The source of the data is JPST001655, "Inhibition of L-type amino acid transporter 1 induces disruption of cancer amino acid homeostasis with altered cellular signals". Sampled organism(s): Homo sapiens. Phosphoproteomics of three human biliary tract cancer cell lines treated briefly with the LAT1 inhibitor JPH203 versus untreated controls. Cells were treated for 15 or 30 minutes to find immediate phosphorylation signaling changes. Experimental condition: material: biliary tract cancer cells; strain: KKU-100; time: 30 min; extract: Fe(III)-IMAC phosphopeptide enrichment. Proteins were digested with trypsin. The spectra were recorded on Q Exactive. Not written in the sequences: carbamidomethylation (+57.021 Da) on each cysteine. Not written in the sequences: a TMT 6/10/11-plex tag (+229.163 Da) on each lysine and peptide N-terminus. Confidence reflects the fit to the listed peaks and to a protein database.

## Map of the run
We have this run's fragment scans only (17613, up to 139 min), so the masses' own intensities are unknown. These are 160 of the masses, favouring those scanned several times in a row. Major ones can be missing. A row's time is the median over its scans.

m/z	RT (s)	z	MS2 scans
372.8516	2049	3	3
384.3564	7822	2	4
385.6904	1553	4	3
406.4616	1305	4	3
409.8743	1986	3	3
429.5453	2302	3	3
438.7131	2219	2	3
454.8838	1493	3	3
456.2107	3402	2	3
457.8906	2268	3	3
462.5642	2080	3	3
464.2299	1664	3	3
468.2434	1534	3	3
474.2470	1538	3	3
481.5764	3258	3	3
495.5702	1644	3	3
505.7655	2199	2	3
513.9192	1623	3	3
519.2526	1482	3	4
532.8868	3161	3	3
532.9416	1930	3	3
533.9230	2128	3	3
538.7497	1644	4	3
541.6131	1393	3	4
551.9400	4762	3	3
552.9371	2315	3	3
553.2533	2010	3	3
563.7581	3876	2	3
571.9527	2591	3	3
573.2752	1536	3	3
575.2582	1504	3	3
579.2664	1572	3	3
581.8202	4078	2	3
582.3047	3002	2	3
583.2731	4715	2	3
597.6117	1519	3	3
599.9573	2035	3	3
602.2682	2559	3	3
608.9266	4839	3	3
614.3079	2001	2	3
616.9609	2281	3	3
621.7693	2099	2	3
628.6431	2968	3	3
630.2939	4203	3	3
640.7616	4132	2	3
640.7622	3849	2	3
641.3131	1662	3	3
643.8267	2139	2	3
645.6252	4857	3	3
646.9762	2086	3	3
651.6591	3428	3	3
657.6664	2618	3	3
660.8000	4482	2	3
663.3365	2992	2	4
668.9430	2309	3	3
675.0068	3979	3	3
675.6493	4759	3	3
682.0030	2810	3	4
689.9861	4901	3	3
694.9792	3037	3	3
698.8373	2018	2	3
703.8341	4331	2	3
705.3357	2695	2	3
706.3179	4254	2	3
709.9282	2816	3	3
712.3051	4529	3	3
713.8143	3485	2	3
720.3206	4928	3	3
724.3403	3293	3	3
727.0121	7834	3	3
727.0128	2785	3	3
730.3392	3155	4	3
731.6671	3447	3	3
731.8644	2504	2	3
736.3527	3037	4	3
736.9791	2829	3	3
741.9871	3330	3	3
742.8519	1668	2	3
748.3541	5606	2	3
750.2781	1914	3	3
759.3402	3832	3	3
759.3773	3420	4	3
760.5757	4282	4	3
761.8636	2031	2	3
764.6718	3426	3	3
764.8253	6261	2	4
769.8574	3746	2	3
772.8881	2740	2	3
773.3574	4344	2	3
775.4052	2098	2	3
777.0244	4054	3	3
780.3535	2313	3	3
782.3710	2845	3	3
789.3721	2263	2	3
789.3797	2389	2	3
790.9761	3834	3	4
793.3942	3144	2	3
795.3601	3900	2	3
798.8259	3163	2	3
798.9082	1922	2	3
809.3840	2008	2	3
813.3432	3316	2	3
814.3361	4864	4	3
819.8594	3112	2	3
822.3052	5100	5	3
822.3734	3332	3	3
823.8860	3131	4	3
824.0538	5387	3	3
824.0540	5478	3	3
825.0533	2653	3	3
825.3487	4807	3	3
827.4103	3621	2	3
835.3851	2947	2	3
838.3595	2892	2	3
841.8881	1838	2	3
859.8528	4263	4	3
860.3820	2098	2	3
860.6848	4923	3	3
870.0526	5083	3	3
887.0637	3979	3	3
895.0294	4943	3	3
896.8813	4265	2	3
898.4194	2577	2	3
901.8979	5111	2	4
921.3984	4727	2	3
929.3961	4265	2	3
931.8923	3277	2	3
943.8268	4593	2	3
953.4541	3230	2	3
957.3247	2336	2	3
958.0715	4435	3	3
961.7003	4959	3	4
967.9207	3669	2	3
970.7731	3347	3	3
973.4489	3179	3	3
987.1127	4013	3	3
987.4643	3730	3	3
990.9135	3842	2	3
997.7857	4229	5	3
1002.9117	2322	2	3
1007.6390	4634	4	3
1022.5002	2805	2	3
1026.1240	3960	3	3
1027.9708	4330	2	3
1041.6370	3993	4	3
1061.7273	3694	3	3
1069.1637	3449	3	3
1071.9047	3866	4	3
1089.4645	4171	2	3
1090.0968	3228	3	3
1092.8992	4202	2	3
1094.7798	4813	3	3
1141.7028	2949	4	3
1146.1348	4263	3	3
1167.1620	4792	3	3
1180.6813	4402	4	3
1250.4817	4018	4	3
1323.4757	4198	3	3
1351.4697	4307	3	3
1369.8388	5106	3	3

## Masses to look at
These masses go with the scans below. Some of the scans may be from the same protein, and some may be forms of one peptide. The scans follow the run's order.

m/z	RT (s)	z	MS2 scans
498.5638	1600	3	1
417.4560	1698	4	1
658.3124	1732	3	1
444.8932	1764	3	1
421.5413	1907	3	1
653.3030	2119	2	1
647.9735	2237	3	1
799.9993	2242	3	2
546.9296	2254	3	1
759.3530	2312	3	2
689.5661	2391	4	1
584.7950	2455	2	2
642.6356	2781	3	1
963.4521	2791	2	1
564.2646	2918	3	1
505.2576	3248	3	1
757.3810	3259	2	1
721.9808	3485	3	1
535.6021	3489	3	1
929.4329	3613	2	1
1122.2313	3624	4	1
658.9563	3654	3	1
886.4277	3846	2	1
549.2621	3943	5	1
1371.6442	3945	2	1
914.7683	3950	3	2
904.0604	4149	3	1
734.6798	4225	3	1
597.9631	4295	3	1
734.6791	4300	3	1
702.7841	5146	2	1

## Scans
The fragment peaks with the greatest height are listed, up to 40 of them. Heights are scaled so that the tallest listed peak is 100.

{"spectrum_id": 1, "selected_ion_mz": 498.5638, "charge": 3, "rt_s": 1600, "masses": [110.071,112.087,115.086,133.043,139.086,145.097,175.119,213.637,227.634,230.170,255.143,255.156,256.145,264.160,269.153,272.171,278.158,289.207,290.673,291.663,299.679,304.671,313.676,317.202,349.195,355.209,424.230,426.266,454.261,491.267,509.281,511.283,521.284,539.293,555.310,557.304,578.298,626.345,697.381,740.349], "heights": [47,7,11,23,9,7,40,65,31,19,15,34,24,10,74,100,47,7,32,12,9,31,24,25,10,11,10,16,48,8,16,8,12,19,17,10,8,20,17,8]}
Best match: SHTAACPST[Phospho]PR (prob. 0.90); alternatively SHTAACPS[Phospho]TPR (prob. 0.05)
From: E3 ubiquitin-protein ligase RNF19B (RNF19B, Q6ZMZ0)
Annotation for the first candidate: y1 at 175.12, y2 at 272.17, b1 at 317.20, b2 at 454.26, b2^2+ at 227.63, b3 at 555.31, b3^2+ at 278.16, b4 at 626.35, b4^2+ at 313.68, b5 at 697.38, b5^2+ at 349.20, y2-NH3 at 255.14, y3-H3PO4 at 355.21, y5-H3PO4 at 539.29, b3-H2O^2+ at 269.15, b4-H2O^2+ at 304.67, a1 at 289.21, a2 at 426.27, H immonium at 110.07, R-NH3 immonium at 112.09, C(cam) immonium at 133.04, cleaved tag at 230.17

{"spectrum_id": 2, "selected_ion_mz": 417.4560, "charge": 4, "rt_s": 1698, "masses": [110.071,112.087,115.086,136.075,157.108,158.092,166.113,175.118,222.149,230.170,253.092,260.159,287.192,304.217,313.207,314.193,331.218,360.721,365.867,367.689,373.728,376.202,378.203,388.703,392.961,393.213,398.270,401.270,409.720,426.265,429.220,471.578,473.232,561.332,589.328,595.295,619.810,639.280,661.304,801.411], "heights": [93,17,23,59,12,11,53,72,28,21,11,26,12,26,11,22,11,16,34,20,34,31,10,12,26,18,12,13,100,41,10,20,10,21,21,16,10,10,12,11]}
Best match: GRYPDHS[Phospho]VDRR (prob. 0.99)
From: Scaffold attachment factor B1 (SAFB, Q15424)
Annotation: y1 at 175.12, y2 at 331.22, y2^2+ at 166.11, b1 at 287.19, b2^2+ at 222.15, b5^2+ at 409.72, y1-H2O at 157.11, y1-NH3 at 158.09, y2-H2O at 313.21, y2-NH3 at 314.19, y3-NH3 at 429.22, y6-H3PO4^2+ at 376.20, b2-NH3 at 426.27, b3-NH3 at 589.33, b5-NH3 at 801.41, b9-H3PO4^2+ at 619.81, parent-H3PO4^4+ at 392.96, internal DH at 253.09, H immonium at 110.07, R-NH3 immonium at 112.09, Y immonium at 136.08, cleaved tag at 230.17, parent-H3PO4^4+ iso1 at 393.21

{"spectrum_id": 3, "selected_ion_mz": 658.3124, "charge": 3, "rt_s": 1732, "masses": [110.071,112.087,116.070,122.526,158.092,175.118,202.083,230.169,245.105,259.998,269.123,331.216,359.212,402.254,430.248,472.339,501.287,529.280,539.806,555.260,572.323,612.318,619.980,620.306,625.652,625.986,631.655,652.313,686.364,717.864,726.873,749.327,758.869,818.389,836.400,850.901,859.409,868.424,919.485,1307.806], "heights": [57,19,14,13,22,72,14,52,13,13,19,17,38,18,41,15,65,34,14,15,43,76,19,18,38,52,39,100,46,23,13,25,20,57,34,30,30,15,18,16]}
Best match: EAAANTNRPS[Phospho]PGGHER (prob. 0.99)
From: Nuclear protein 1 (NUPR1, O60356)
Annotation: y1 at 175.12, y5 at 555.26, y6 at 652.31, b1 at 359.21, b2 at 430.25, b3 at 501.29, b4 at 572.32, b5 at 686.36, b8^2+ at 529.28, y1-NH3 at 158.09, y8-H3PO4 at 818.39, y15-H3PO4^2+ at 758.87, b10-H3PO4^2+ at 612.32, b13-H3PO4^2+ at 717.86, a1 at 331.22, a2 at 402.25, parent-H3PO4^3+ at 625.65, H immonium at 110.07, R-NH3 immonium at 112.09, cleaved tag at 230.17, parent-H3PO4^3+ iso1 at 625.99

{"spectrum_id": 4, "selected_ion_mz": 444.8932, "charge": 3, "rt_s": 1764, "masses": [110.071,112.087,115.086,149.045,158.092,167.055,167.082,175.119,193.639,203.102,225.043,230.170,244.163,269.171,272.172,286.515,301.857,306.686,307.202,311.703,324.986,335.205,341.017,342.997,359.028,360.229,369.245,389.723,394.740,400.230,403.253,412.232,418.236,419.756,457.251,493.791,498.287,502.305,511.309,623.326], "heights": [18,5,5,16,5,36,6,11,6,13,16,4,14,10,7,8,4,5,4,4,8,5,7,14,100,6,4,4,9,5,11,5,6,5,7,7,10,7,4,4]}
Best match: REPPS[Phospho]PQGR (prob. 0.90)
From: MAP kinase-activating death domain protein (MADD, Q8WXG6)
Annotation: y1 at 175.12, y4 at 457.25, b1^2+ at 193.64, b3^2+ at 306.69, y1-NH3 at 158.09, y6-H3PO4 at 623.33, b2-NH3 at 498.29, b5-H3PO4^2+ at 389.72, parent-H3PO4^3+ at 412.23, R-NH3 immonium at 112.09, cleaved tag at 230.17

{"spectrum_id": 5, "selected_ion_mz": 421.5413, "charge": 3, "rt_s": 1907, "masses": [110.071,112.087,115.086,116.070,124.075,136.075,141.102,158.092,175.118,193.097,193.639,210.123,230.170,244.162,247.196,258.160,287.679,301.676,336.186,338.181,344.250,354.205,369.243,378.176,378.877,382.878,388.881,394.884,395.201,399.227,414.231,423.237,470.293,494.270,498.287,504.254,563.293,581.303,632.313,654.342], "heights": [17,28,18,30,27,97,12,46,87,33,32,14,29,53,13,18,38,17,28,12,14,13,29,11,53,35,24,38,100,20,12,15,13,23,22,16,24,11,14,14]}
Best match: RESS[Phospho]VGYR (prob. 0.60); alternatively RES[Phospho]SVGYR (prob. 0.40)
From: Ras and Rab interactor 1 (RIN1, Q13671)
Annotation for the first candidate: y1 at 175.12, y2 at 338.18, y3 at 395.20, y4 at 494.27, b1^2+ at 193.64, b2^2+ at 258.16, b3^2+ at 301.68, y1-NH3 at 158.09, y3-NH3 at 378.18, y5-H3PO4 at 563.29, b2-NH3 at 498.29, b4-H3PO4^2+ at 336.19, b6-H3PO4^2+ at 414.23, parent-H3PO4^3+ at 388.88, R-NH3 immonium at 112.09, Y immonium at 136.08, cleaved tag at 230.17

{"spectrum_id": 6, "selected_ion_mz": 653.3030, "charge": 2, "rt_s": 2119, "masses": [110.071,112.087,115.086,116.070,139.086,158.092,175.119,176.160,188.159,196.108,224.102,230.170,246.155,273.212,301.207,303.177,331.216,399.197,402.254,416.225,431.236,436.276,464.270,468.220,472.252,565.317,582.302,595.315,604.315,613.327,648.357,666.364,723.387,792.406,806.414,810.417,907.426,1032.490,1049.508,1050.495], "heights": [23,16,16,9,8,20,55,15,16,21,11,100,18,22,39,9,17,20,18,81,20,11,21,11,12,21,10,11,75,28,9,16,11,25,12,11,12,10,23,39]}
Best match: AYTTGS[Phospho]PGSR (prob. 0.98)
From: Rho family-interacting cell polarization regulator 1 (RIPOR1, Q6ZS17)
Annotation: y1 at 175.12, y4 at 416.23, b1 at 301.21, b2 at 464.27, b3 at 565.32, b4 at 666.36, b5 at 723.39, y1-NH3 at 158.09, y4-NH3 at 399.20, y9-H3PO4 at 907.43, b4-H2O at 648.36, b6-H3PO4 at 792.41, a1 at 273.21, a2 at 436.28, parent-H3PO4^2+ at 604.32, R-NH3 immonium at 112.09, cleaved tag at 230.17

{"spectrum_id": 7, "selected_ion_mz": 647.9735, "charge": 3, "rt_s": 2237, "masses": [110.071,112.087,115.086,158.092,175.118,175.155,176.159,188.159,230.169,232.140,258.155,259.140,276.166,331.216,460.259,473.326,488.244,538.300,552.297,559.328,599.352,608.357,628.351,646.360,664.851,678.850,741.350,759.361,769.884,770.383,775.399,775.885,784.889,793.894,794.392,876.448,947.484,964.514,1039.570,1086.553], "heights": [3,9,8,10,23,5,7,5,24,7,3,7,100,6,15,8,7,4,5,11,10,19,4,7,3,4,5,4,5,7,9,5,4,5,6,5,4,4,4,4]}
Best match: TEVSETARPSS[Phospho]PDTR (prob. 0.85); alternatively TEVSETARPS[Phospho]SPDTR (prob. 0.15)
From: Zinc finger BED domain-containing protein 4 (ZBED4, O75132)
Annotation for the first candidate: y1 at 175.12, y2 at 276.17, y4 at 488.24, b1 at 331.22, b2 at 460.26, b3 at 559.33, b4 at 646.36, b5 at 775.40, b6 at 876.45, b7 at 947.48, b8^2+ at 552.30, y1-NH3 at 158.09, y2-H2O at 258.16, y2-NH3 at 259.14, y7-H3PO4 at 741.35, b4-H2O at 628.35, b8-NH3 at 1086.55, b11-H3PO4^2+ at 678.85, b13-H3PO4^2+ at 784.89, R-NH3 immonium at 112.09, cleaved tag at 230.17

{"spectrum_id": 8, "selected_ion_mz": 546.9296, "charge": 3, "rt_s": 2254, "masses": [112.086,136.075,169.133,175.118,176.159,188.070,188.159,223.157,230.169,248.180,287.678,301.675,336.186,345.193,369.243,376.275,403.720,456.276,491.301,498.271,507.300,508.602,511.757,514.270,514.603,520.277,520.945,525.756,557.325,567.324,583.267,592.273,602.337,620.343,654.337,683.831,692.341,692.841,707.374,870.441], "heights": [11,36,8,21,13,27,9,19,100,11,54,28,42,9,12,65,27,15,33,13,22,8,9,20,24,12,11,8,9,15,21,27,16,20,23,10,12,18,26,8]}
Best match: RSES[Phospho]YSEDK (prob. 0.98)
From: Biorientation of chromosomes in cell division protein 1-like 1 (BOD1L1, Q8NFC6)
Annotation: y1 at 376.28, y2 at 491.30, y3 at 620.34, y4 at 707.37, y5 at 870.44, b3^2+ at 301.68, y3-H2O at 602.34, b2-NH3 at 456.28, b4-H3PO4^2+ at 336.19, b7-H3PO4^2+ at 525.76, b8-H3PO4^2+ at 583.27, parent-H3PO4^3+ at 514.27, R-NH3 immonium at 112.09, Y immonium at 136.08, cleaved tag at 230.17, parent-H3PO4^3+ iso1 at 514.60

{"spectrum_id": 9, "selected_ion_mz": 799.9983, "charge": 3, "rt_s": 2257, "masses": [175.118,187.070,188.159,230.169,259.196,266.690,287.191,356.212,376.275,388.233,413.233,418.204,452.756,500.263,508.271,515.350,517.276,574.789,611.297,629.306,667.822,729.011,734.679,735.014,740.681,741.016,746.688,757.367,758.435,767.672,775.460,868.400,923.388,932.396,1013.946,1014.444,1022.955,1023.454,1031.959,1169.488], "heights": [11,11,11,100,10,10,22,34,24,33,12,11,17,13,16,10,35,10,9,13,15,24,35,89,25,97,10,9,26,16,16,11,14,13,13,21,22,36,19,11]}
Best match: GS[Phospho]GS[Phospho]EQEGEDEEGGERK (prob. 0.99)
From: RNA polymerase-associated protein CTR9 homolog (CTR9, Q6PD62)
Annotation: y1 at 376.28, y2^2+ at 266.69, y5 at 775.46, y5^2+ at 388.23, y6^2+ at 452.76, y7^2+ at 517.28, y8^2+ at 574.79, y10^2+ at 667.82, b1 at 287.19, y2-NH3 at 515.35, y5-NH3 at 758.44, y7-H2O^2+ at 508.27, b2-H3PO4 at 356.21, b3-H3PO4 at 413.23, a1 at 259.20, cleaved tag at 230.17

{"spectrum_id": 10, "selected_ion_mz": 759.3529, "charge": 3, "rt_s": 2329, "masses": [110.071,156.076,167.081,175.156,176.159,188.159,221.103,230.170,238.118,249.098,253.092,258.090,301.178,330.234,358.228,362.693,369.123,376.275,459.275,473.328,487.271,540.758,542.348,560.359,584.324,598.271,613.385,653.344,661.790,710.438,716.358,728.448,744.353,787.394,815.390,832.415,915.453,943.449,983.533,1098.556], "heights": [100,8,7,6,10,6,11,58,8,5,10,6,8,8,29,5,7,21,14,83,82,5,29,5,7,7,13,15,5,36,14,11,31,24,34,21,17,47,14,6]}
Best match: QEPCAQHN[Deamidated]GS[Phospho]EPASPK (prob. 0.85)
From: NAD-dependent protein deacylase sirtuin-6 (SIRT6, Q8N6T7)
Annotation: y1 at 376.28, y2 at 473.33, y3 at 560.36, y5 at 728.45, b1 at 358.23, b2 at 487.27, b3 at 584.32, b4 at 744.35, b5 at 815.39, b6 at 943.45, b7^2+ at 540.76, b8^2+ at 598.27, y3-H2O at 542.35, y4-H2O at 613.39, y5-H2O at 710.44, y8-H3PO4 at 983.53, y9-H3PO4 at 1098.56, a1 at 330.23, a2 at 459.28, a4 at 716.36, a5 at 787.39, a6 at 915.45, internal HN[Deamidated] at 253.09, internal PC at 258.09, H immonium at 110.07, cleaved tag at 230.17

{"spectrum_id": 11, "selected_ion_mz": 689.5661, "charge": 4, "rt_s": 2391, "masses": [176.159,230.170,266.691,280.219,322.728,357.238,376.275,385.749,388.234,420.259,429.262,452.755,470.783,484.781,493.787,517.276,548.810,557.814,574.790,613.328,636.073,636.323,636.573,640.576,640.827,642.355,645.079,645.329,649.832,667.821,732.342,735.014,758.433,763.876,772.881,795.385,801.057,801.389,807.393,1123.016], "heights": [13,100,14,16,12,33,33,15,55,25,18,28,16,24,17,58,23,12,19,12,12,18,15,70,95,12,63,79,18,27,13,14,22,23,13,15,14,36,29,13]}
Compared with scan 9, the neutral mass is about 357.26 Da heavier. Recurring here: that scan's y1, y2^2+, y5^2+, y6^2+, y7^2+, y8^2+ and y10^2+.
Best match: KGS[Phospho]GS[Phospho]EQEGEDEEGGERK (prob. 0.99)
From: RNA polymerase-associated protein CTR9 homolog (CTR9, Q6PD62)
Annotation: y1 at 376.28, y2^2+ at 266.69, y5^2+ at 388.23, y6^2+ at 452.76, y7^2+ at 517.28, y8^2+ at 574.79, y10^2+ at 667.82, y11^2+ at 732.34, b2^2+ at 322.73, y5-NH3 at 758.43, b3-H3PO4^2+ at 357.24, b4-H3PO4^2+ at 385.75, cleaved tag at 230.17

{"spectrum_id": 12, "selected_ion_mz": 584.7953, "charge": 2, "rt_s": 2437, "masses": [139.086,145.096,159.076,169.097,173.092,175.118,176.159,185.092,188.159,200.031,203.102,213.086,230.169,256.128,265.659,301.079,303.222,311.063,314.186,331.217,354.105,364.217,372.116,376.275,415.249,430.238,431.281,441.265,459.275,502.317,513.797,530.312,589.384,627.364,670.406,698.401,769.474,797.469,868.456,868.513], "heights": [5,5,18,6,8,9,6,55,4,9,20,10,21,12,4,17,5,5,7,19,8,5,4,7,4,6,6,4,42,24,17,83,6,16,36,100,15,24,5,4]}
Best match: TQAPAVATT[Phospho] (prob. 0.85); alternatively TQAPAVAT[Phospho]T (prob. 0.15)
From: Small ribosomal subunit protein uS5 (RPS2, P15880)
Annotation for the first candidate: y1 at 200.03, y2 at 301.08, y3 at 372.12, b1 at 331.22, b2 at 459.28, b3 at 530.31, b4 at 627.36, b5 at 698.40, b6 at 797.47, b7 at 868.51, y2-H3PO4 at 203.10, y3-H2O at 354.11, b2-H2O at 441.27, a1 at 303.22, a2 at 431.28, a3 at 502.32, a5 at 670.41, a6 at 769.47, internal AT-CO at 145.10, internal AP at 169.10, internal AT at 173.09, cleaved tag at 230.17

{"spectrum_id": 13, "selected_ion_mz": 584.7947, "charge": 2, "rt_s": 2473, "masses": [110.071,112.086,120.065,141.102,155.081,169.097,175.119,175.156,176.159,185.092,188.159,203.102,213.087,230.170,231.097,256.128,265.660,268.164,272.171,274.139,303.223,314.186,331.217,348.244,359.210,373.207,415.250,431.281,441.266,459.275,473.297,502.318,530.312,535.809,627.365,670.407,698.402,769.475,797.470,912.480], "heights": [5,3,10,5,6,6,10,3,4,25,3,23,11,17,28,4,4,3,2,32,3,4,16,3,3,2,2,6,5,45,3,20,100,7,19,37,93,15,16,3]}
The same precursor as scan 12. A modification may sit on another residue here, which would move the fragments between the two sites. Recurring here: scan 12's b1, b2, b3, b4, b5 and b6.
Best match: TQAPAVAT[Phospho]T (prob. 0.90); alternatively TQAPAVATT[Phospho] (prob. 0.10)
From: Small ribosomal subunit protein uS5 (RPS2, P15880)
Annotation for the first candidate: y1 at 120.07, b1 at 331.22, b2 at 459.28, b3 at 530.31, b4 at 627.37, b5 at 698.40, b6 at 797.47, y2-H3PO4 at 203.10, y3-H3PO4 at 274.14, y4-H3PO4 at 373.21, b2-H2O at 441.27, a1 at 303.22, a2 at 431.28, a3 at 502.32, a5 at 670.41, a6 at 769.48, parent-H3PO4^2+ at 535.81, internal AP-CO at 141.10, internal AP at 169.10, internal PAV at 268.16, cleaved tag at 230.17

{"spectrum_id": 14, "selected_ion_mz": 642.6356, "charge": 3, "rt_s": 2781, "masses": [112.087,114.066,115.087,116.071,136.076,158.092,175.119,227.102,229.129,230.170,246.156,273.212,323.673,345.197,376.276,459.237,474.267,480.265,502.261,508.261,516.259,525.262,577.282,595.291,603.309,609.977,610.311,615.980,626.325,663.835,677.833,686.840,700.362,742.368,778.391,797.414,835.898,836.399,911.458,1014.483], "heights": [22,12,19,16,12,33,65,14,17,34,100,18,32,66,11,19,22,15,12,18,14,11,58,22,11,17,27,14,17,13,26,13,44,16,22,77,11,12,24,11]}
Best match: DYS[Phospho]PSRNPPEVEAR (prob. 0.90); alternatively DYSPS[Phospho]RNPPEVEAR (prob. 0.10)
From: Fibrosin-1-like protein (FBRSL1, Q9HCM7)
Annotation for the first candidate: y1 at 175.12, y2 at 246.16, y4 at 474.27, y5 at 603.31, y6 at 700.36, y7 at 797.41, y8 at 911.46, y11^2+ at 626.33, b1 at 345.20, b2 at 508.26, y1-NH3 at 158.09, y2-NH3 at 229.13, y13-H3PO4^2+ at 742.37, b3-H3PO4 at 577.28, b6-H3PO4^2+ at 459.24, b7-H3PO4^2+ at 516.26, b10-H3PO4^2+ at 677.83, a2 at 480.27, parent-H3PO4^3+ at 609.98, internal PE at 227.10, R-NH3 immonium at 112.09, Y immonium at 136.08, cleaved tag at 230.17, parent-H3PO4^3+ iso1 at 610.31

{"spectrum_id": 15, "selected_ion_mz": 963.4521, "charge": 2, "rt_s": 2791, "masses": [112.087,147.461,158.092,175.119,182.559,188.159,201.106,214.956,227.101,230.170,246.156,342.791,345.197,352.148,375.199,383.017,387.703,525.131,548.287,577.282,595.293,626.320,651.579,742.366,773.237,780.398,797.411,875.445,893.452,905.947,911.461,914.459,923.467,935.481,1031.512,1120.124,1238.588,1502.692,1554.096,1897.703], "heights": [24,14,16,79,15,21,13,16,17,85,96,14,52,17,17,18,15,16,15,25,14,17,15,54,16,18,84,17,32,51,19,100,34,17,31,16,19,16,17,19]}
The same neutral mass as scan 14, at another charge and at about the same time. A modification may sit on another residue here, which would move the fragments between the two sites. The peaks in common include scan 14's b1, y1, y2, y7 and y8.
Best match: DYSPS[Phospho]RNPPEVEAR (prob. 0.55); alternatively DYS[Phospho]PSRNPPEVEAR (prob. 0.40)
From: Fibrosin-1-like protein (FBRSL1, Q9HCM7)
Annotation for the first candidate: y1 at 175.12, y2 at 246.16, y3 at 375.20, y7 at 797.41, y8 at 911.46, b1 at 345.20, b3 at 595.29, y1-NH3 at 158.09, y8-H2O at 893.45, y13-H3PO4^2+ at 742.37, b3-H2O at 577.28, b7-H3PO4 at 1031.51, parent-H3PO4^2+ at 914.46, internal PE at 227.10, R-NH3 immonium at 112.09, cleaved tag at 230.17

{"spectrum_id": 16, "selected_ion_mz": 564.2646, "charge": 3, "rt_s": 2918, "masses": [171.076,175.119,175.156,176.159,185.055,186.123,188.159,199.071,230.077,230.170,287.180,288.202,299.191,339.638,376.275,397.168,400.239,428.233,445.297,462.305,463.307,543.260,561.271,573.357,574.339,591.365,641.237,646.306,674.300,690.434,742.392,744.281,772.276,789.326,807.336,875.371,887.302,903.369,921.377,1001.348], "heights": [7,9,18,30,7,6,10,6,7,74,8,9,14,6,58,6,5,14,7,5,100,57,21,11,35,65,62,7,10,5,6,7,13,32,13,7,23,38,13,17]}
Best match: S[Phospho]EDMDNVQSK (prob. 0.99)
From: Activating transcription factor 7-interacting protein 1 (ATF7IP, Q6VMQ6)
Annotation: y1 at 376.28, y2 at 463.31, y3 at 591.37, y4 at 690.43, b1 at 397.17, b3 at 641.24, b4 at 772.28, b5 at 887.30, b6 at 1001.35, y2-H2O at 445.30, y3-H2O at 573.36, y3-NH3 at 574.34, y3-H2O^2+ at 287.18, b2-H3PO4 at 428.23, b3-H3PO4 at 543.26, b4-H3PO4 at 674.30, b5-H3PO4 at 789.33, b6-H3PO4 at 903.37, a4 at 744.28, internal DN at 230.08, cleaved tag at 230.17

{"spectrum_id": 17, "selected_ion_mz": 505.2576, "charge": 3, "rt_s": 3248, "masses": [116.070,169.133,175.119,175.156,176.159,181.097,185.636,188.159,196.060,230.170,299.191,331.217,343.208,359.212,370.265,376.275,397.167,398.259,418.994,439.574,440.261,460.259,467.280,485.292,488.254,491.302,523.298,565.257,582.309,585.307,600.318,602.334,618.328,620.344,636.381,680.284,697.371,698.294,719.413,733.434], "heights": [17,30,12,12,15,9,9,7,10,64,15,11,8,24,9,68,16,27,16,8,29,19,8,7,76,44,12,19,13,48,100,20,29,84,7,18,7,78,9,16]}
Best match: S[Phospho]VSDPVEDK (prob. 0.99)
From: Biorientation of chromosomes in cell division protein 1-like 1 (BOD1L1, Q8NFC6)
Annotation: y1 at 376.28, y2 at 491.30, y3 at 620.34, y4 at 719.41, b1 at 397.17, b4 at 698.29, y3-H2O at 602.33, b2-H3PO4 at 398.26, b3-H3PO4 at 485.29, b3-H2O at 565.26, b4-H3PO4 at 600.32, b4-H2O at 680.28, b5-H3PO4 at 697.37, cleaved tag at 230.17

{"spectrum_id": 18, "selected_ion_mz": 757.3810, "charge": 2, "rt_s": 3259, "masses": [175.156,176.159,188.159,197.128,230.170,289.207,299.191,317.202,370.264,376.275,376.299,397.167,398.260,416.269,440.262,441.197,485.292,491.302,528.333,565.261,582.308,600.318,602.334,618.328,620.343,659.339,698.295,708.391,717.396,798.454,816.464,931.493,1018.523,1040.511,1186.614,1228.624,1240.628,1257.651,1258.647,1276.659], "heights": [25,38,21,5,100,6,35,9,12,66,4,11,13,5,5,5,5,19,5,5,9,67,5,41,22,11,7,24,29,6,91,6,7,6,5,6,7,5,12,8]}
Same neutral mass as scan 17, at another charge and at about the same time. Recurring here: that scan's b1, b4, y1, y2 and y3.
Best match: S[Phospho]VSDPVEDK (prob. 0.90); alternatively SVS[Phospho]DPVEDK (prob. 0.10)
From: Biorientation of chromosomes in cell division protein 1-like 1 (BOD1L1, Q8NFC6)
Annotation for the first candidate: y1 at 376.28, y2 at 491.30, y3 at 620.34, y5 at 816.46, y6 at 931.49, y7 at 1018.52, b1 at 397.17, b4 at 698.30, y3-H2O at 602.33, y5-H2O at 798.45, b2-H3PO4 at 398.26, b3-H3PO4 at 485.29, b3-H2O at 565.26, b4-H3PO4 at 600.32, b8-H3PO4 at 1040.51, parent-H3PO4^2+ at 708.39, internal PV at 197.13, internal DPVE at 441.20, cleaved tag at 230.17

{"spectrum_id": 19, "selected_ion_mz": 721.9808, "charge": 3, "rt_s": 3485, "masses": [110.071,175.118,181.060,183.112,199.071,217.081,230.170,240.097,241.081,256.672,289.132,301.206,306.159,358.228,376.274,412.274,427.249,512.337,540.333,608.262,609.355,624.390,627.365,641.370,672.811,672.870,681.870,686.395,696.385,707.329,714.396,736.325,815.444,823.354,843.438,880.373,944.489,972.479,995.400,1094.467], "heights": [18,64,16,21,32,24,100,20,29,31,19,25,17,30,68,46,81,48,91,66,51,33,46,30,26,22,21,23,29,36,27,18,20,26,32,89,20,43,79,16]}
Best match: AGS[Phospho]ISSEEVDGSQGNMMR (prob. 0.99)
From: Biorientation of chromosomes in cell division protein 1-like 1 (BOD1L1, Q8NFC6)
Annotation: y1 at 175.12, y2 at 306.16, y5 at 608.26, y6 at 736.33, y7 at 823.35, y8 at 880.37, y9 at 995.40, y10 at 1094.47, b1 at 301.21, b2 at 358.23, y2-NH3 at 289.13, b3-H3PO4 at 427.25, b4-H3PO4 at 540.33, b5-H3PO4 at 627.37, b5-H2O at 707.33, b6-H3PO4 at 714.40, b7-H3PO4 at 843.44, b8-H3PO4 at 972.48, internal SE-H2O at 199.07, internal SE at 217.08, cleaved tag at 230.17

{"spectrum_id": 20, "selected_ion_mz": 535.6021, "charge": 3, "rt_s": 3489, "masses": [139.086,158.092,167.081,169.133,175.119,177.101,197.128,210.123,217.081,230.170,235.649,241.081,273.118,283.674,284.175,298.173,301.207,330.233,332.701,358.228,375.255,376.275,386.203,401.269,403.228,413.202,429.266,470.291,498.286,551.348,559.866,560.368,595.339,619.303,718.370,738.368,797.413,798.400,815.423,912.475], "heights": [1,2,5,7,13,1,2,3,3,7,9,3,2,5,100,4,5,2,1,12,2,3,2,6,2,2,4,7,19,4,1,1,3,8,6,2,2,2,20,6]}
Best match: AGAS[Phospho]PPPVSELDR (prob. 0.99)
From: Transmembrane protein 160 (TMEM160, Q9NX00)
Annotation: y1 at 175.12, y3 at 403.23, y5 at 619.30, y6 at 718.37, y7 at 815.42, y8 at 912.48, b1 at 301.21, b2 at 358.23, b3 at 429.27, y1-NH3 at 158.09, y2-NH3 at 273.12, y3-NH3 at 386.20, y7-H2O at 797.41, y7-NH3 at 798.40, b4-H3PO4 at 498.29, b5-H3PO4 at 595.34, a2 at 330.23, a3 at 401.27, internal PVSE at 413.20, cleaved tag at 230.17

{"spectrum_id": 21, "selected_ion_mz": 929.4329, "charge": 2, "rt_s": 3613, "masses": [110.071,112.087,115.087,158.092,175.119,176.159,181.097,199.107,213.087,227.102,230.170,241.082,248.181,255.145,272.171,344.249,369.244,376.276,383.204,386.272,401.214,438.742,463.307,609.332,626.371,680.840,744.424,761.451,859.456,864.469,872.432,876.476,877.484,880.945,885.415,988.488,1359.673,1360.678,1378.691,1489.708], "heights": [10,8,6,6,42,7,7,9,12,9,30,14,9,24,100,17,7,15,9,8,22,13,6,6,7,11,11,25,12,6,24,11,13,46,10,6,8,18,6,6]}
Best match: RLFDDEAS[Phospho]VDEPR (prob. 0.99)
From: InaD-like protein (PATJ, Q8NI35)
Annotation: y1 at 175.12, y2 at 272.17, y3 at 401.21, b1 at 386.27, b4 at 761.45, b5 at 876.48, y1-NH3 at 158.09, y2-NH3 at 255.15, y3-H2O at 383.20, b4-NH3 at 744.42, b5-NH3 at 859.46, b6-NH3 at 988.49, b10-H3PO4 at 1359.67, internal EP-CO at 199.11, internal EP at 227.10, R-NH3 immonium at 112.09, cleaved tag at 230.17

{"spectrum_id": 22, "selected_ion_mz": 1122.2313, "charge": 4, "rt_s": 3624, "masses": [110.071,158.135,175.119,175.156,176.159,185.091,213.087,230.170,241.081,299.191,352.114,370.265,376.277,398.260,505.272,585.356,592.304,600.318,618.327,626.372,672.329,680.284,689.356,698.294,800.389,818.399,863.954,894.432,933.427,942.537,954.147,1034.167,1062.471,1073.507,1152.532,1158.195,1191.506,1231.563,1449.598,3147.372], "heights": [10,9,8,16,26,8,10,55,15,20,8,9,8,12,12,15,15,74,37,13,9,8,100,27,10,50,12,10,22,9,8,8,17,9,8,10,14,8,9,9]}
Best match: S[Phospho]VSDPVEDKKEQES[Phospho]DEEEEEEEEDEPSGATTR (prob. 0.85)
From: Biorientation of chromosomes in cell division protein 1-like 1 (BOD1L1, Q8NFC6)
Annotation: y1 at 175.12, y5 at 505.27, y6 at 592.30, y7 at 689.36, y8 at 818.40, y9 at 933.43, y10 at 1062.47, y11 at 1191.51, y13 at 1449.60, b4 at 698.29, y7-NH3 at 672.33, y8-H2O at 800.39, b2-H3PO4 at 398.26, b4-H3PO4 at 600.32, b4-H2O at 680.28, b11-H3PO4^2+ at 942.54, internal PS at 185.09, internal DP at 213.09, cleaved tag at 230.17

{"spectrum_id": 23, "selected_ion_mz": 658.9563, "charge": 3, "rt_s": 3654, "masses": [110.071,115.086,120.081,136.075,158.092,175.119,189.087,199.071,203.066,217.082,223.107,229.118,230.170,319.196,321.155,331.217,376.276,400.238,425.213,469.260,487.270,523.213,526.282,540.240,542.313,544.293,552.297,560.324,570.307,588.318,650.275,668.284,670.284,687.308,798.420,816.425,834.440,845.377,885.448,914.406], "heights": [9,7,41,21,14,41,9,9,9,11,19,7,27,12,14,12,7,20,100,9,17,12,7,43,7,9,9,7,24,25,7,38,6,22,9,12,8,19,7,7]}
Best match: TSSTLDS[Phospho]EGTFN[Deamidated]SYR (prob. 0.55)
From: TBC1 domain family member 5 (TBC1D5, Q92609), if the peptide is right
Annotation: y1 at 175.12, y3 at 425.21, y4 at 540.24, y5 at 687.31, y7 at 845.38, b1 at 331.22, b6 at 834.44, y1-NH3 at 158.09, y2-NH3 at 321.16, y4-NH3 at 523.21, y5-NH3 at 670.28, b2-H2O at 400.24, b3-H2O at 487.27, b4-H2O at 588.32, b6-H2O at 816.43, internal ST at 189.09, internal N[Deamidated]S at 203.07, internal LD at 229.12, F immonium at 120.08, Y immonium at 136.08, cleaved tag at 230.17

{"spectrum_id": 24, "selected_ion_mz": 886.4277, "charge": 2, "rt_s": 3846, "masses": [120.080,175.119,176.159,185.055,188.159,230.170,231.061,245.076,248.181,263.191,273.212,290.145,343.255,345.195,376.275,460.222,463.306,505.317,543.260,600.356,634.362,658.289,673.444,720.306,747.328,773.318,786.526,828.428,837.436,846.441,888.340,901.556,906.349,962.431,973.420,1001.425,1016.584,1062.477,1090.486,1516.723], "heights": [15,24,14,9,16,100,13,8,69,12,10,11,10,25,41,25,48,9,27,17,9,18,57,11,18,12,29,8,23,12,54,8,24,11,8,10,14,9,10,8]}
Best match: DDT[Phospho]DDDLPISK (prob. 0.99)
From: RNA polymerase-associated protein CTR9 homolog (CTR9, Q6PD62)
Annotation: y1 at 376.28, y2 at 463.31, y4 at 673.44, y5 at 786.53, y6 at 901.56, y7 at 1016.58, b1 at 345.20, b2 at 460.22, b3-H3PO4 at 543.26, b4-H3PO4 at 658.29, b5-H3PO4 at 773.32, b6-H3PO4 at 888.34, b7-H3PO4 at 1001.43, parent-H3PO4^2+ at 837.44, internal DD at 231.06, cleaved tag at 230.17

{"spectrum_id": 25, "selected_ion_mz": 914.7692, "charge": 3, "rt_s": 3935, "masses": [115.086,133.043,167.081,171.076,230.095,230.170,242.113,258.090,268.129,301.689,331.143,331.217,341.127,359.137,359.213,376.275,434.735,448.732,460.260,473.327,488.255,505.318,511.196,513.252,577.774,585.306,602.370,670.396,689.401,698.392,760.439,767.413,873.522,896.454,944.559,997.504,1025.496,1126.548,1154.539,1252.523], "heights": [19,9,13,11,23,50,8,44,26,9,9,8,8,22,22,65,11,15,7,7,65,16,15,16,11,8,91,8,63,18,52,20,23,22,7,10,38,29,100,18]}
Best match: EEPLS[Phospho]EEEPCTSTAIASPEK (prob. 0.99)
From: Nucleolar protein 58 (NOP58, Q9Y2X3)
Annotation: y1 at 376.28, y2 at 505.32, y3 at 602.37, y3^2+ at 301.69, y4 at 689.40, y5 at 760.44, y6 at 873.52, y7 at 944.56, b1 at 359.21, b2 at 488.26, b3 at 585.31, b4 at 698.39, b8 at 1252.52, b5-H3PO4 at 767.41, b6-H3PO4 at 896.45, b7-H3PO4 at 1025.50, b8-H3PO4 at 1154.54, a1 at 331.22, a2 at 460.26, a4 at 670.40, internal PC-CO at 230.10, internal PC at 258.09, internal PCT-H2O at 341.13, internal PCT at 359.14, C(cam) immonium at 133.04, cleaved tag at 230.17

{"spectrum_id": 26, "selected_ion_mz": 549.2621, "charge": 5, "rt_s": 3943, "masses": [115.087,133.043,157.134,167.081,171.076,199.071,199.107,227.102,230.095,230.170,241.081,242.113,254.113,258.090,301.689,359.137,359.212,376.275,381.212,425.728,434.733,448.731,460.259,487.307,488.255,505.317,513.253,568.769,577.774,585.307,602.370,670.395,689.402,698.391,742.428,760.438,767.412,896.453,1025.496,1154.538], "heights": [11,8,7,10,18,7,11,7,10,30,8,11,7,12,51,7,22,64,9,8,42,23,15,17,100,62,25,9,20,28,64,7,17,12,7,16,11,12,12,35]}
Same neutral mass as scan 25, at another charge and at about the same time. Recurring here: scan 25's b3, b4, y1, y2, y3, y3^2+, y4 and y5.
Best match: EEPLS[Phospho]EEEPCTSTAIASPEK (prob. 0.99)
From: Nucleolar protein 58 (NOP58, Q9Y2X3)
Annotation: y1 at 376.28, y2 at 505.32, y3 at 602.37, y3^2+ at 301.69, y4 at 689.40, y5 at 760.44, b1 at 359.21, b2 at 488.26, b3 at 585.31, b4 at 698.39, y2-H2O at 487.31, y5-H2O at 742.43, b5-H3PO4 at 767.41, b6-H3PO4 at 896.45, b7-H3PO4 at 1025.50, b8-H3PO4 at 1154.54, a2 at 460.26, a4 at 670.40, internal EP-CO at 199.11, internal EP at 227.10, internal PC-CO at 230.10, internal PC at 258.09, internal PCT at 359.14, C(cam) immonium at 133.04, cleaved tag at 230.17

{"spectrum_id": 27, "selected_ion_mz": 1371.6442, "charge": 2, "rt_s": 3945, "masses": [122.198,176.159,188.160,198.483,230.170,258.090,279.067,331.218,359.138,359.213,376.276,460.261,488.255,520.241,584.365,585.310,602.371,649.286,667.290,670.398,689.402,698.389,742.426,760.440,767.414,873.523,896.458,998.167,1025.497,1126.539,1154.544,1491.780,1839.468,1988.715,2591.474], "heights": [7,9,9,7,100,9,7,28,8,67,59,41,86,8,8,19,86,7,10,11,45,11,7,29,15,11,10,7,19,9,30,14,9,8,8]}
The same neutral mass as scan 26, at another charge and at about the same time. Shared peaks include scan 26's b1, b2, b3, b4, y1, y3, y4 and y5.
Best match: EEPLS[Phospho]EEEPCTSTAIASPEK (prob. 0.95)
From: Nucleolar protein 58 (NOP58, Q9Y2X3)
Annotation: y1 at 376.28, y3 at 602.37, y4 at 689.40, y5 at 760.44, y6 at 873.52, b1 at 359.21, b2 at 488.26, b3 at 585.31, b4 at 698.39, y3-H2O at 584.37, y5-H2O at 742.43, b5-H3PO4 at 767.41, b6-H3PO4 at 896.46, b7-H3PO4 at 1025.50, b8-H3PO4 at 1154.54, a1 at 331.22, a2 at 460.26, a4 at 670.40, internal PC at 258.09, internal PCT at 359.14, cleaved tag at 230.17

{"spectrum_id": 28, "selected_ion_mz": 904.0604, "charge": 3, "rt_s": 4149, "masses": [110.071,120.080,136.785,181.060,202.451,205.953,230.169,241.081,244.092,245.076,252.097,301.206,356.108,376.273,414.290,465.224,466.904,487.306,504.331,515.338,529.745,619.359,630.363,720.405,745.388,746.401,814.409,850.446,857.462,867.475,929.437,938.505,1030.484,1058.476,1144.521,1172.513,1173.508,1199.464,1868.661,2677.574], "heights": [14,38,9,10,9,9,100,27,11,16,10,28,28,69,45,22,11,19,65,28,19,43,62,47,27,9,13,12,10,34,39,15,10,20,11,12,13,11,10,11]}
Best match: ALTDDS[Phospho]DENEEEDAFTDQK (prob. 0.99)
From: InaD-like protein (PATJ, Q8NI35)
Annotation: y1 at 376.27, y2 at 504.33, y3 at 619.36, y4 at 720.41, y5 at 867.48, y6 at 938.51, b1 at 301.21, b2 at 414.29, b3 at 515.34, b4 at 630.36, b5 at 745.39, y2-NH3 at 487.31, y5-NH3 at 850.45, b6-H3PO4 at 814.41, b7-H3PO4 at 929.44, b8-H3PO4 at 1058.48, b9-H3PO4 at 1172.51, internal EN at 244.09, internal DE at 245.08, F immonium at 120.08, cleaved tag at 230.17, b9-H3PO4 iso1 at 1173.51

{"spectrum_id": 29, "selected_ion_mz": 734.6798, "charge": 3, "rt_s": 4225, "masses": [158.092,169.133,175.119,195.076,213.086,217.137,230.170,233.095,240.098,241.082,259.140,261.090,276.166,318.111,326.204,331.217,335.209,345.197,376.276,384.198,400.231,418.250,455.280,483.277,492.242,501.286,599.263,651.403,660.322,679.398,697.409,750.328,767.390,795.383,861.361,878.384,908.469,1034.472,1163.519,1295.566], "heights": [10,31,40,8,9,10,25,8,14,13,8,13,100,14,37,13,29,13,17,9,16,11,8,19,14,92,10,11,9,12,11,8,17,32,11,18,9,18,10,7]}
Best match: TST[Phospho]PVIMEGVQEETDTR (prob. 0.95)
From: Biorientation of chromosomes in cell division protein 1-like 1 (BOD1L1, Q8NFC6)
Annotation: y1 at 175.12, y2 at 276.17, y4 at 492.24, y6 at 750.33, y7 at 878.38, y9 at 1034.47, y10 at 1163.52, b1 at 331.22, b2 at 418.25, b3 at 599.26, b5 at 795.38, b6 at 908.47, y1-NH3 at 158.09, y2-NH3 at 259.14, y7-NH3 at 861.36, b3-H3PO4 at 501.29, b5-H3PO4 at 697.41, a5 at 767.39, internal ME-CO at 233.10, internal ME at 261.09, internal MEG at 318.11, cleaved tag at 230.17

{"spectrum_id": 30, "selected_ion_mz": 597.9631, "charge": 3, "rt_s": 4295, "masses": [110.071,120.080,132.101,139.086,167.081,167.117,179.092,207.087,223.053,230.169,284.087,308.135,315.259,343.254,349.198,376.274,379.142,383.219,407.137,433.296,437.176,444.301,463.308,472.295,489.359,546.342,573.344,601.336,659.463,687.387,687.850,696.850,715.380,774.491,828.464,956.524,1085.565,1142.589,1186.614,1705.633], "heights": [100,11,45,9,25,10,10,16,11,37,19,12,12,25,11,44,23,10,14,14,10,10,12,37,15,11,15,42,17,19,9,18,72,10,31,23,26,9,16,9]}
Best match: LEENLQETHS[Phospho]AVL (prob. 0.95)
From: Solute carrier family 35 member F2 (SLC35F2, Q8IXU6)
Annotation: y1 at 132.10, b1 at 343.25, b2 at 472.30, b3 at 601.34, b4 at 715.38, b5 at 828.46, b6 at 956.52, b7 at 1085.57, b8 at 1186.61, b10-H3PO4^2+ at 696.85, a1 at 315.26, a2 at 444.30, a3 at 573.34, a4 at 687.39, H immonium at 110.07, cleaved tag at 230.17

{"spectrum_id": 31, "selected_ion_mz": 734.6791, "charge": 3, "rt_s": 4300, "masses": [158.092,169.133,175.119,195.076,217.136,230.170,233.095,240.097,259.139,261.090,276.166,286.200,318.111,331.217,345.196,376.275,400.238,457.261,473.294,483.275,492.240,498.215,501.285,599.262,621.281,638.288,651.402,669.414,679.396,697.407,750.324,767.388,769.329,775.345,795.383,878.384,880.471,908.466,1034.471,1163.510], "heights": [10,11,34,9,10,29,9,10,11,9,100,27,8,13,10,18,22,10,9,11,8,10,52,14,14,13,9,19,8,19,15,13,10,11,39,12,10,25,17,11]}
The same precursor as scan 29. A modification may sit on another residue here, which would move the fragments between the two sites. Shared peaks include scan 29's b6, y1, y2, y4, y6, y7, y9 and y10.
Best match: TS[Phospho]TPVIMEGVQEETDTR (prob. 0.85); alternatively TST[Phospho]PVIMEGVQEETDTR (prob. 0.10)
From: Biorientation of chromosomes in cell division protein 1-like 1 (BOD1L1, Q8NFC6)
Annotation for the first candidate: y1 at 175.12, y2 at 276.17, y4 at 492.24, y5 at 621.28, y6 at 750.32, y7 at 878.38, y9 at 1034.47, y10 at 1163.51, b1 at 331.22, b2 at 498.22, b3 at 599.26, b5 at 795.38, b6 at 908.47, y1-NH3 at 158.09, y2-NH3 at 259.14, b2-H3PO4 at 400.24, b3-H3PO4 at 501.29, b5-H3PO4 at 697.41, a5 at 767.39, a6 at 880.47, internal ME-CO at 233.10, internal ME at 261.09, internal MEG at 318.11, cleaved tag at 230.17

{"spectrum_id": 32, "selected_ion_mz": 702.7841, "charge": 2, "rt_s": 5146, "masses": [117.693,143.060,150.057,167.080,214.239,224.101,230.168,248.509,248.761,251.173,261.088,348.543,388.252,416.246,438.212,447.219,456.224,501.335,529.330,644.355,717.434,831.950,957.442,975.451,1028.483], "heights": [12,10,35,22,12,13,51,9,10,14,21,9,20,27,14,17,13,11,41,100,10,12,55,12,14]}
Best match: WLDES[Phospho]DAEM (prob. 0.99)
From: Very-long-chain (3R)-3-hydroxyacyl-CoA dehydratase 3 (HACD3, Q9P035)
Annotation: y1 at 150.06, b1 at 416.25, b2 at 529.33, b3 at 644.36, y2-H2O at 261.09, b6-H3PO4 at 957.44, b7-H3PO4 at 1028.48, a1 at 388.25, a2 at 501.34, cleaved tag at 230.17

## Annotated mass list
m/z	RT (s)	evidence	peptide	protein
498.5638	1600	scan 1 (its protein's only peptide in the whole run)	SHTAACPST[Phospho]PR (site uncertain)	RNF19B (rests on one peptide)
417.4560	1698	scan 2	GRYPDHS[Phospho]VDRR	SAFB
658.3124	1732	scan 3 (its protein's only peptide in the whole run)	EAAANTNRPS[Phospho]PGGHER	NUPR1 (rests on one peptide)
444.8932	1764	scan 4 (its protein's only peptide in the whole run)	REPPS[Phospho]PQGR	MADD (rests on one peptide)
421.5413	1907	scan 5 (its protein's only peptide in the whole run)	RESS[Phospho]VGYR (site uncertain)	RIN1 (rests on one peptide)
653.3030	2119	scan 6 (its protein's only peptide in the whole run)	AYTTGS[Phospho]PGSR	RIPOR1 (rests on one peptide)
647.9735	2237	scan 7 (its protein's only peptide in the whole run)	TEVSETARPSS[Phospho]PDTR (site uncertain)	ZBED4 (rests on one peptide)
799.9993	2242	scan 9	GS[Phospho]GS[Phospho]EQEGEDEEGGERK	CTR9
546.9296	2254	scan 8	RSES[Phospho]YSEDK	BOD1L1
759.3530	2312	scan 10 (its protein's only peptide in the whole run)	QEPCAQHN[Deamidated]GS[Phospho]EPASPK	SIRT6 (rests on one peptide)
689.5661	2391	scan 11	KGS[Phospho]GS[Phospho]EQEGEDEEGGERK	CTR9
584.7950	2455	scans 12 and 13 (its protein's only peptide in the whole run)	TQAPAVAT[Phospho]T (site uncertain)	RPS2 (rests on one peptide)
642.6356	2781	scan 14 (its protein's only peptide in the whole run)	DYS[Phospho]PSRNPPEVEAR (site uncertain)	FBRSL1 (rests on one peptide)
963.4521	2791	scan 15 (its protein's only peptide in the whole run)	DYSPS[Phospho]RNPPEVEAR (site uncertain)	FBRSL1 (rests on one peptide)
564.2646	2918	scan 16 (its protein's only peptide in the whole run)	S[Phospho]EDMDNVQSK	ATF7IP (rests on one peptide)
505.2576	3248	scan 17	S[Phospho]VSDPVEDK	BOD1L1
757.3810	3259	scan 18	S[Phospho]VSDPVEDK (site uncertain)	BOD1L1
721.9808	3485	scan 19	AGS[Phospho]ISSEEVDGSQGNMMR	BOD1L1
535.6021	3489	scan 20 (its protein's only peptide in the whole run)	AGAS[Phospho]PPPVSELDR	TMEM160 (rests on one peptide)
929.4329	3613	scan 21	RLFDDEAS[Phospho]VDEPR	PATJ
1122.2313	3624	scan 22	S[Phospho]VSDPVEDKKEQES[Phospho]DEEEEEEEEDEPSGATTR	BOD1L1
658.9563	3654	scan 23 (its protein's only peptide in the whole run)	TSSTLDS[Phospho]EGTFN[Deamidated]SYR (uncertain)	TBC1D5, if the peptide is right (rests on one peptide)
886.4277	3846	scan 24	DDT[Phospho]DDDLPISK	CTR9
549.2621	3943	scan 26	EEPLS[Phospho]EEEPCTSTAIASPEK	NOP58
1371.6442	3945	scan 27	EEPLS[Phospho]EEEPCTSTAIASPEK	NOP58
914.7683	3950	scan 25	EEPLS[Phospho]EEEPCTSTAIASPEK	NOP58
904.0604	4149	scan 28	ALTDDS[Phospho]DENEEEDAFTDQK	PATJ
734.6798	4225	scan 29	TST[Phospho]PVIMEGVQEETDTR	BOD1L1
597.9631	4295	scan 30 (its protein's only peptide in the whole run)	LEENLQETHS[Phospho]AVL	SLC35F2 (rests on one peptide)
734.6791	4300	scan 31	TS[Phospho]TPVIMEGVQEETDTR (site uncertain)	BOD1L1
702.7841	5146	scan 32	WLDES[Phospho]DAEM	HACD3

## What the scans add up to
- Scans 8, 17, 18, 19, 22, 29 and 31: 5 peptides of Biorientation of chromosomes in cell division protein 1-like 1 (BOD1L1, Q8NFC6). These scans cover residues 658-674, 867-875, 1699-1716 and 2973-3004 of its 3051 residues.
- Scans 9, 11 and 24: 3 peptides of RNA polymerase-associated protein CTR9 homolog (CTR9, Q6PD62). These scans cover residues 923-933 and 939-956 of its 1173 residues.
- Scans 21 and 28: 2 peptides of InaD-like protein (PATJ, Q8NI35). These scans cover residues 638-650 and 1207-1225 of its 1801 residues.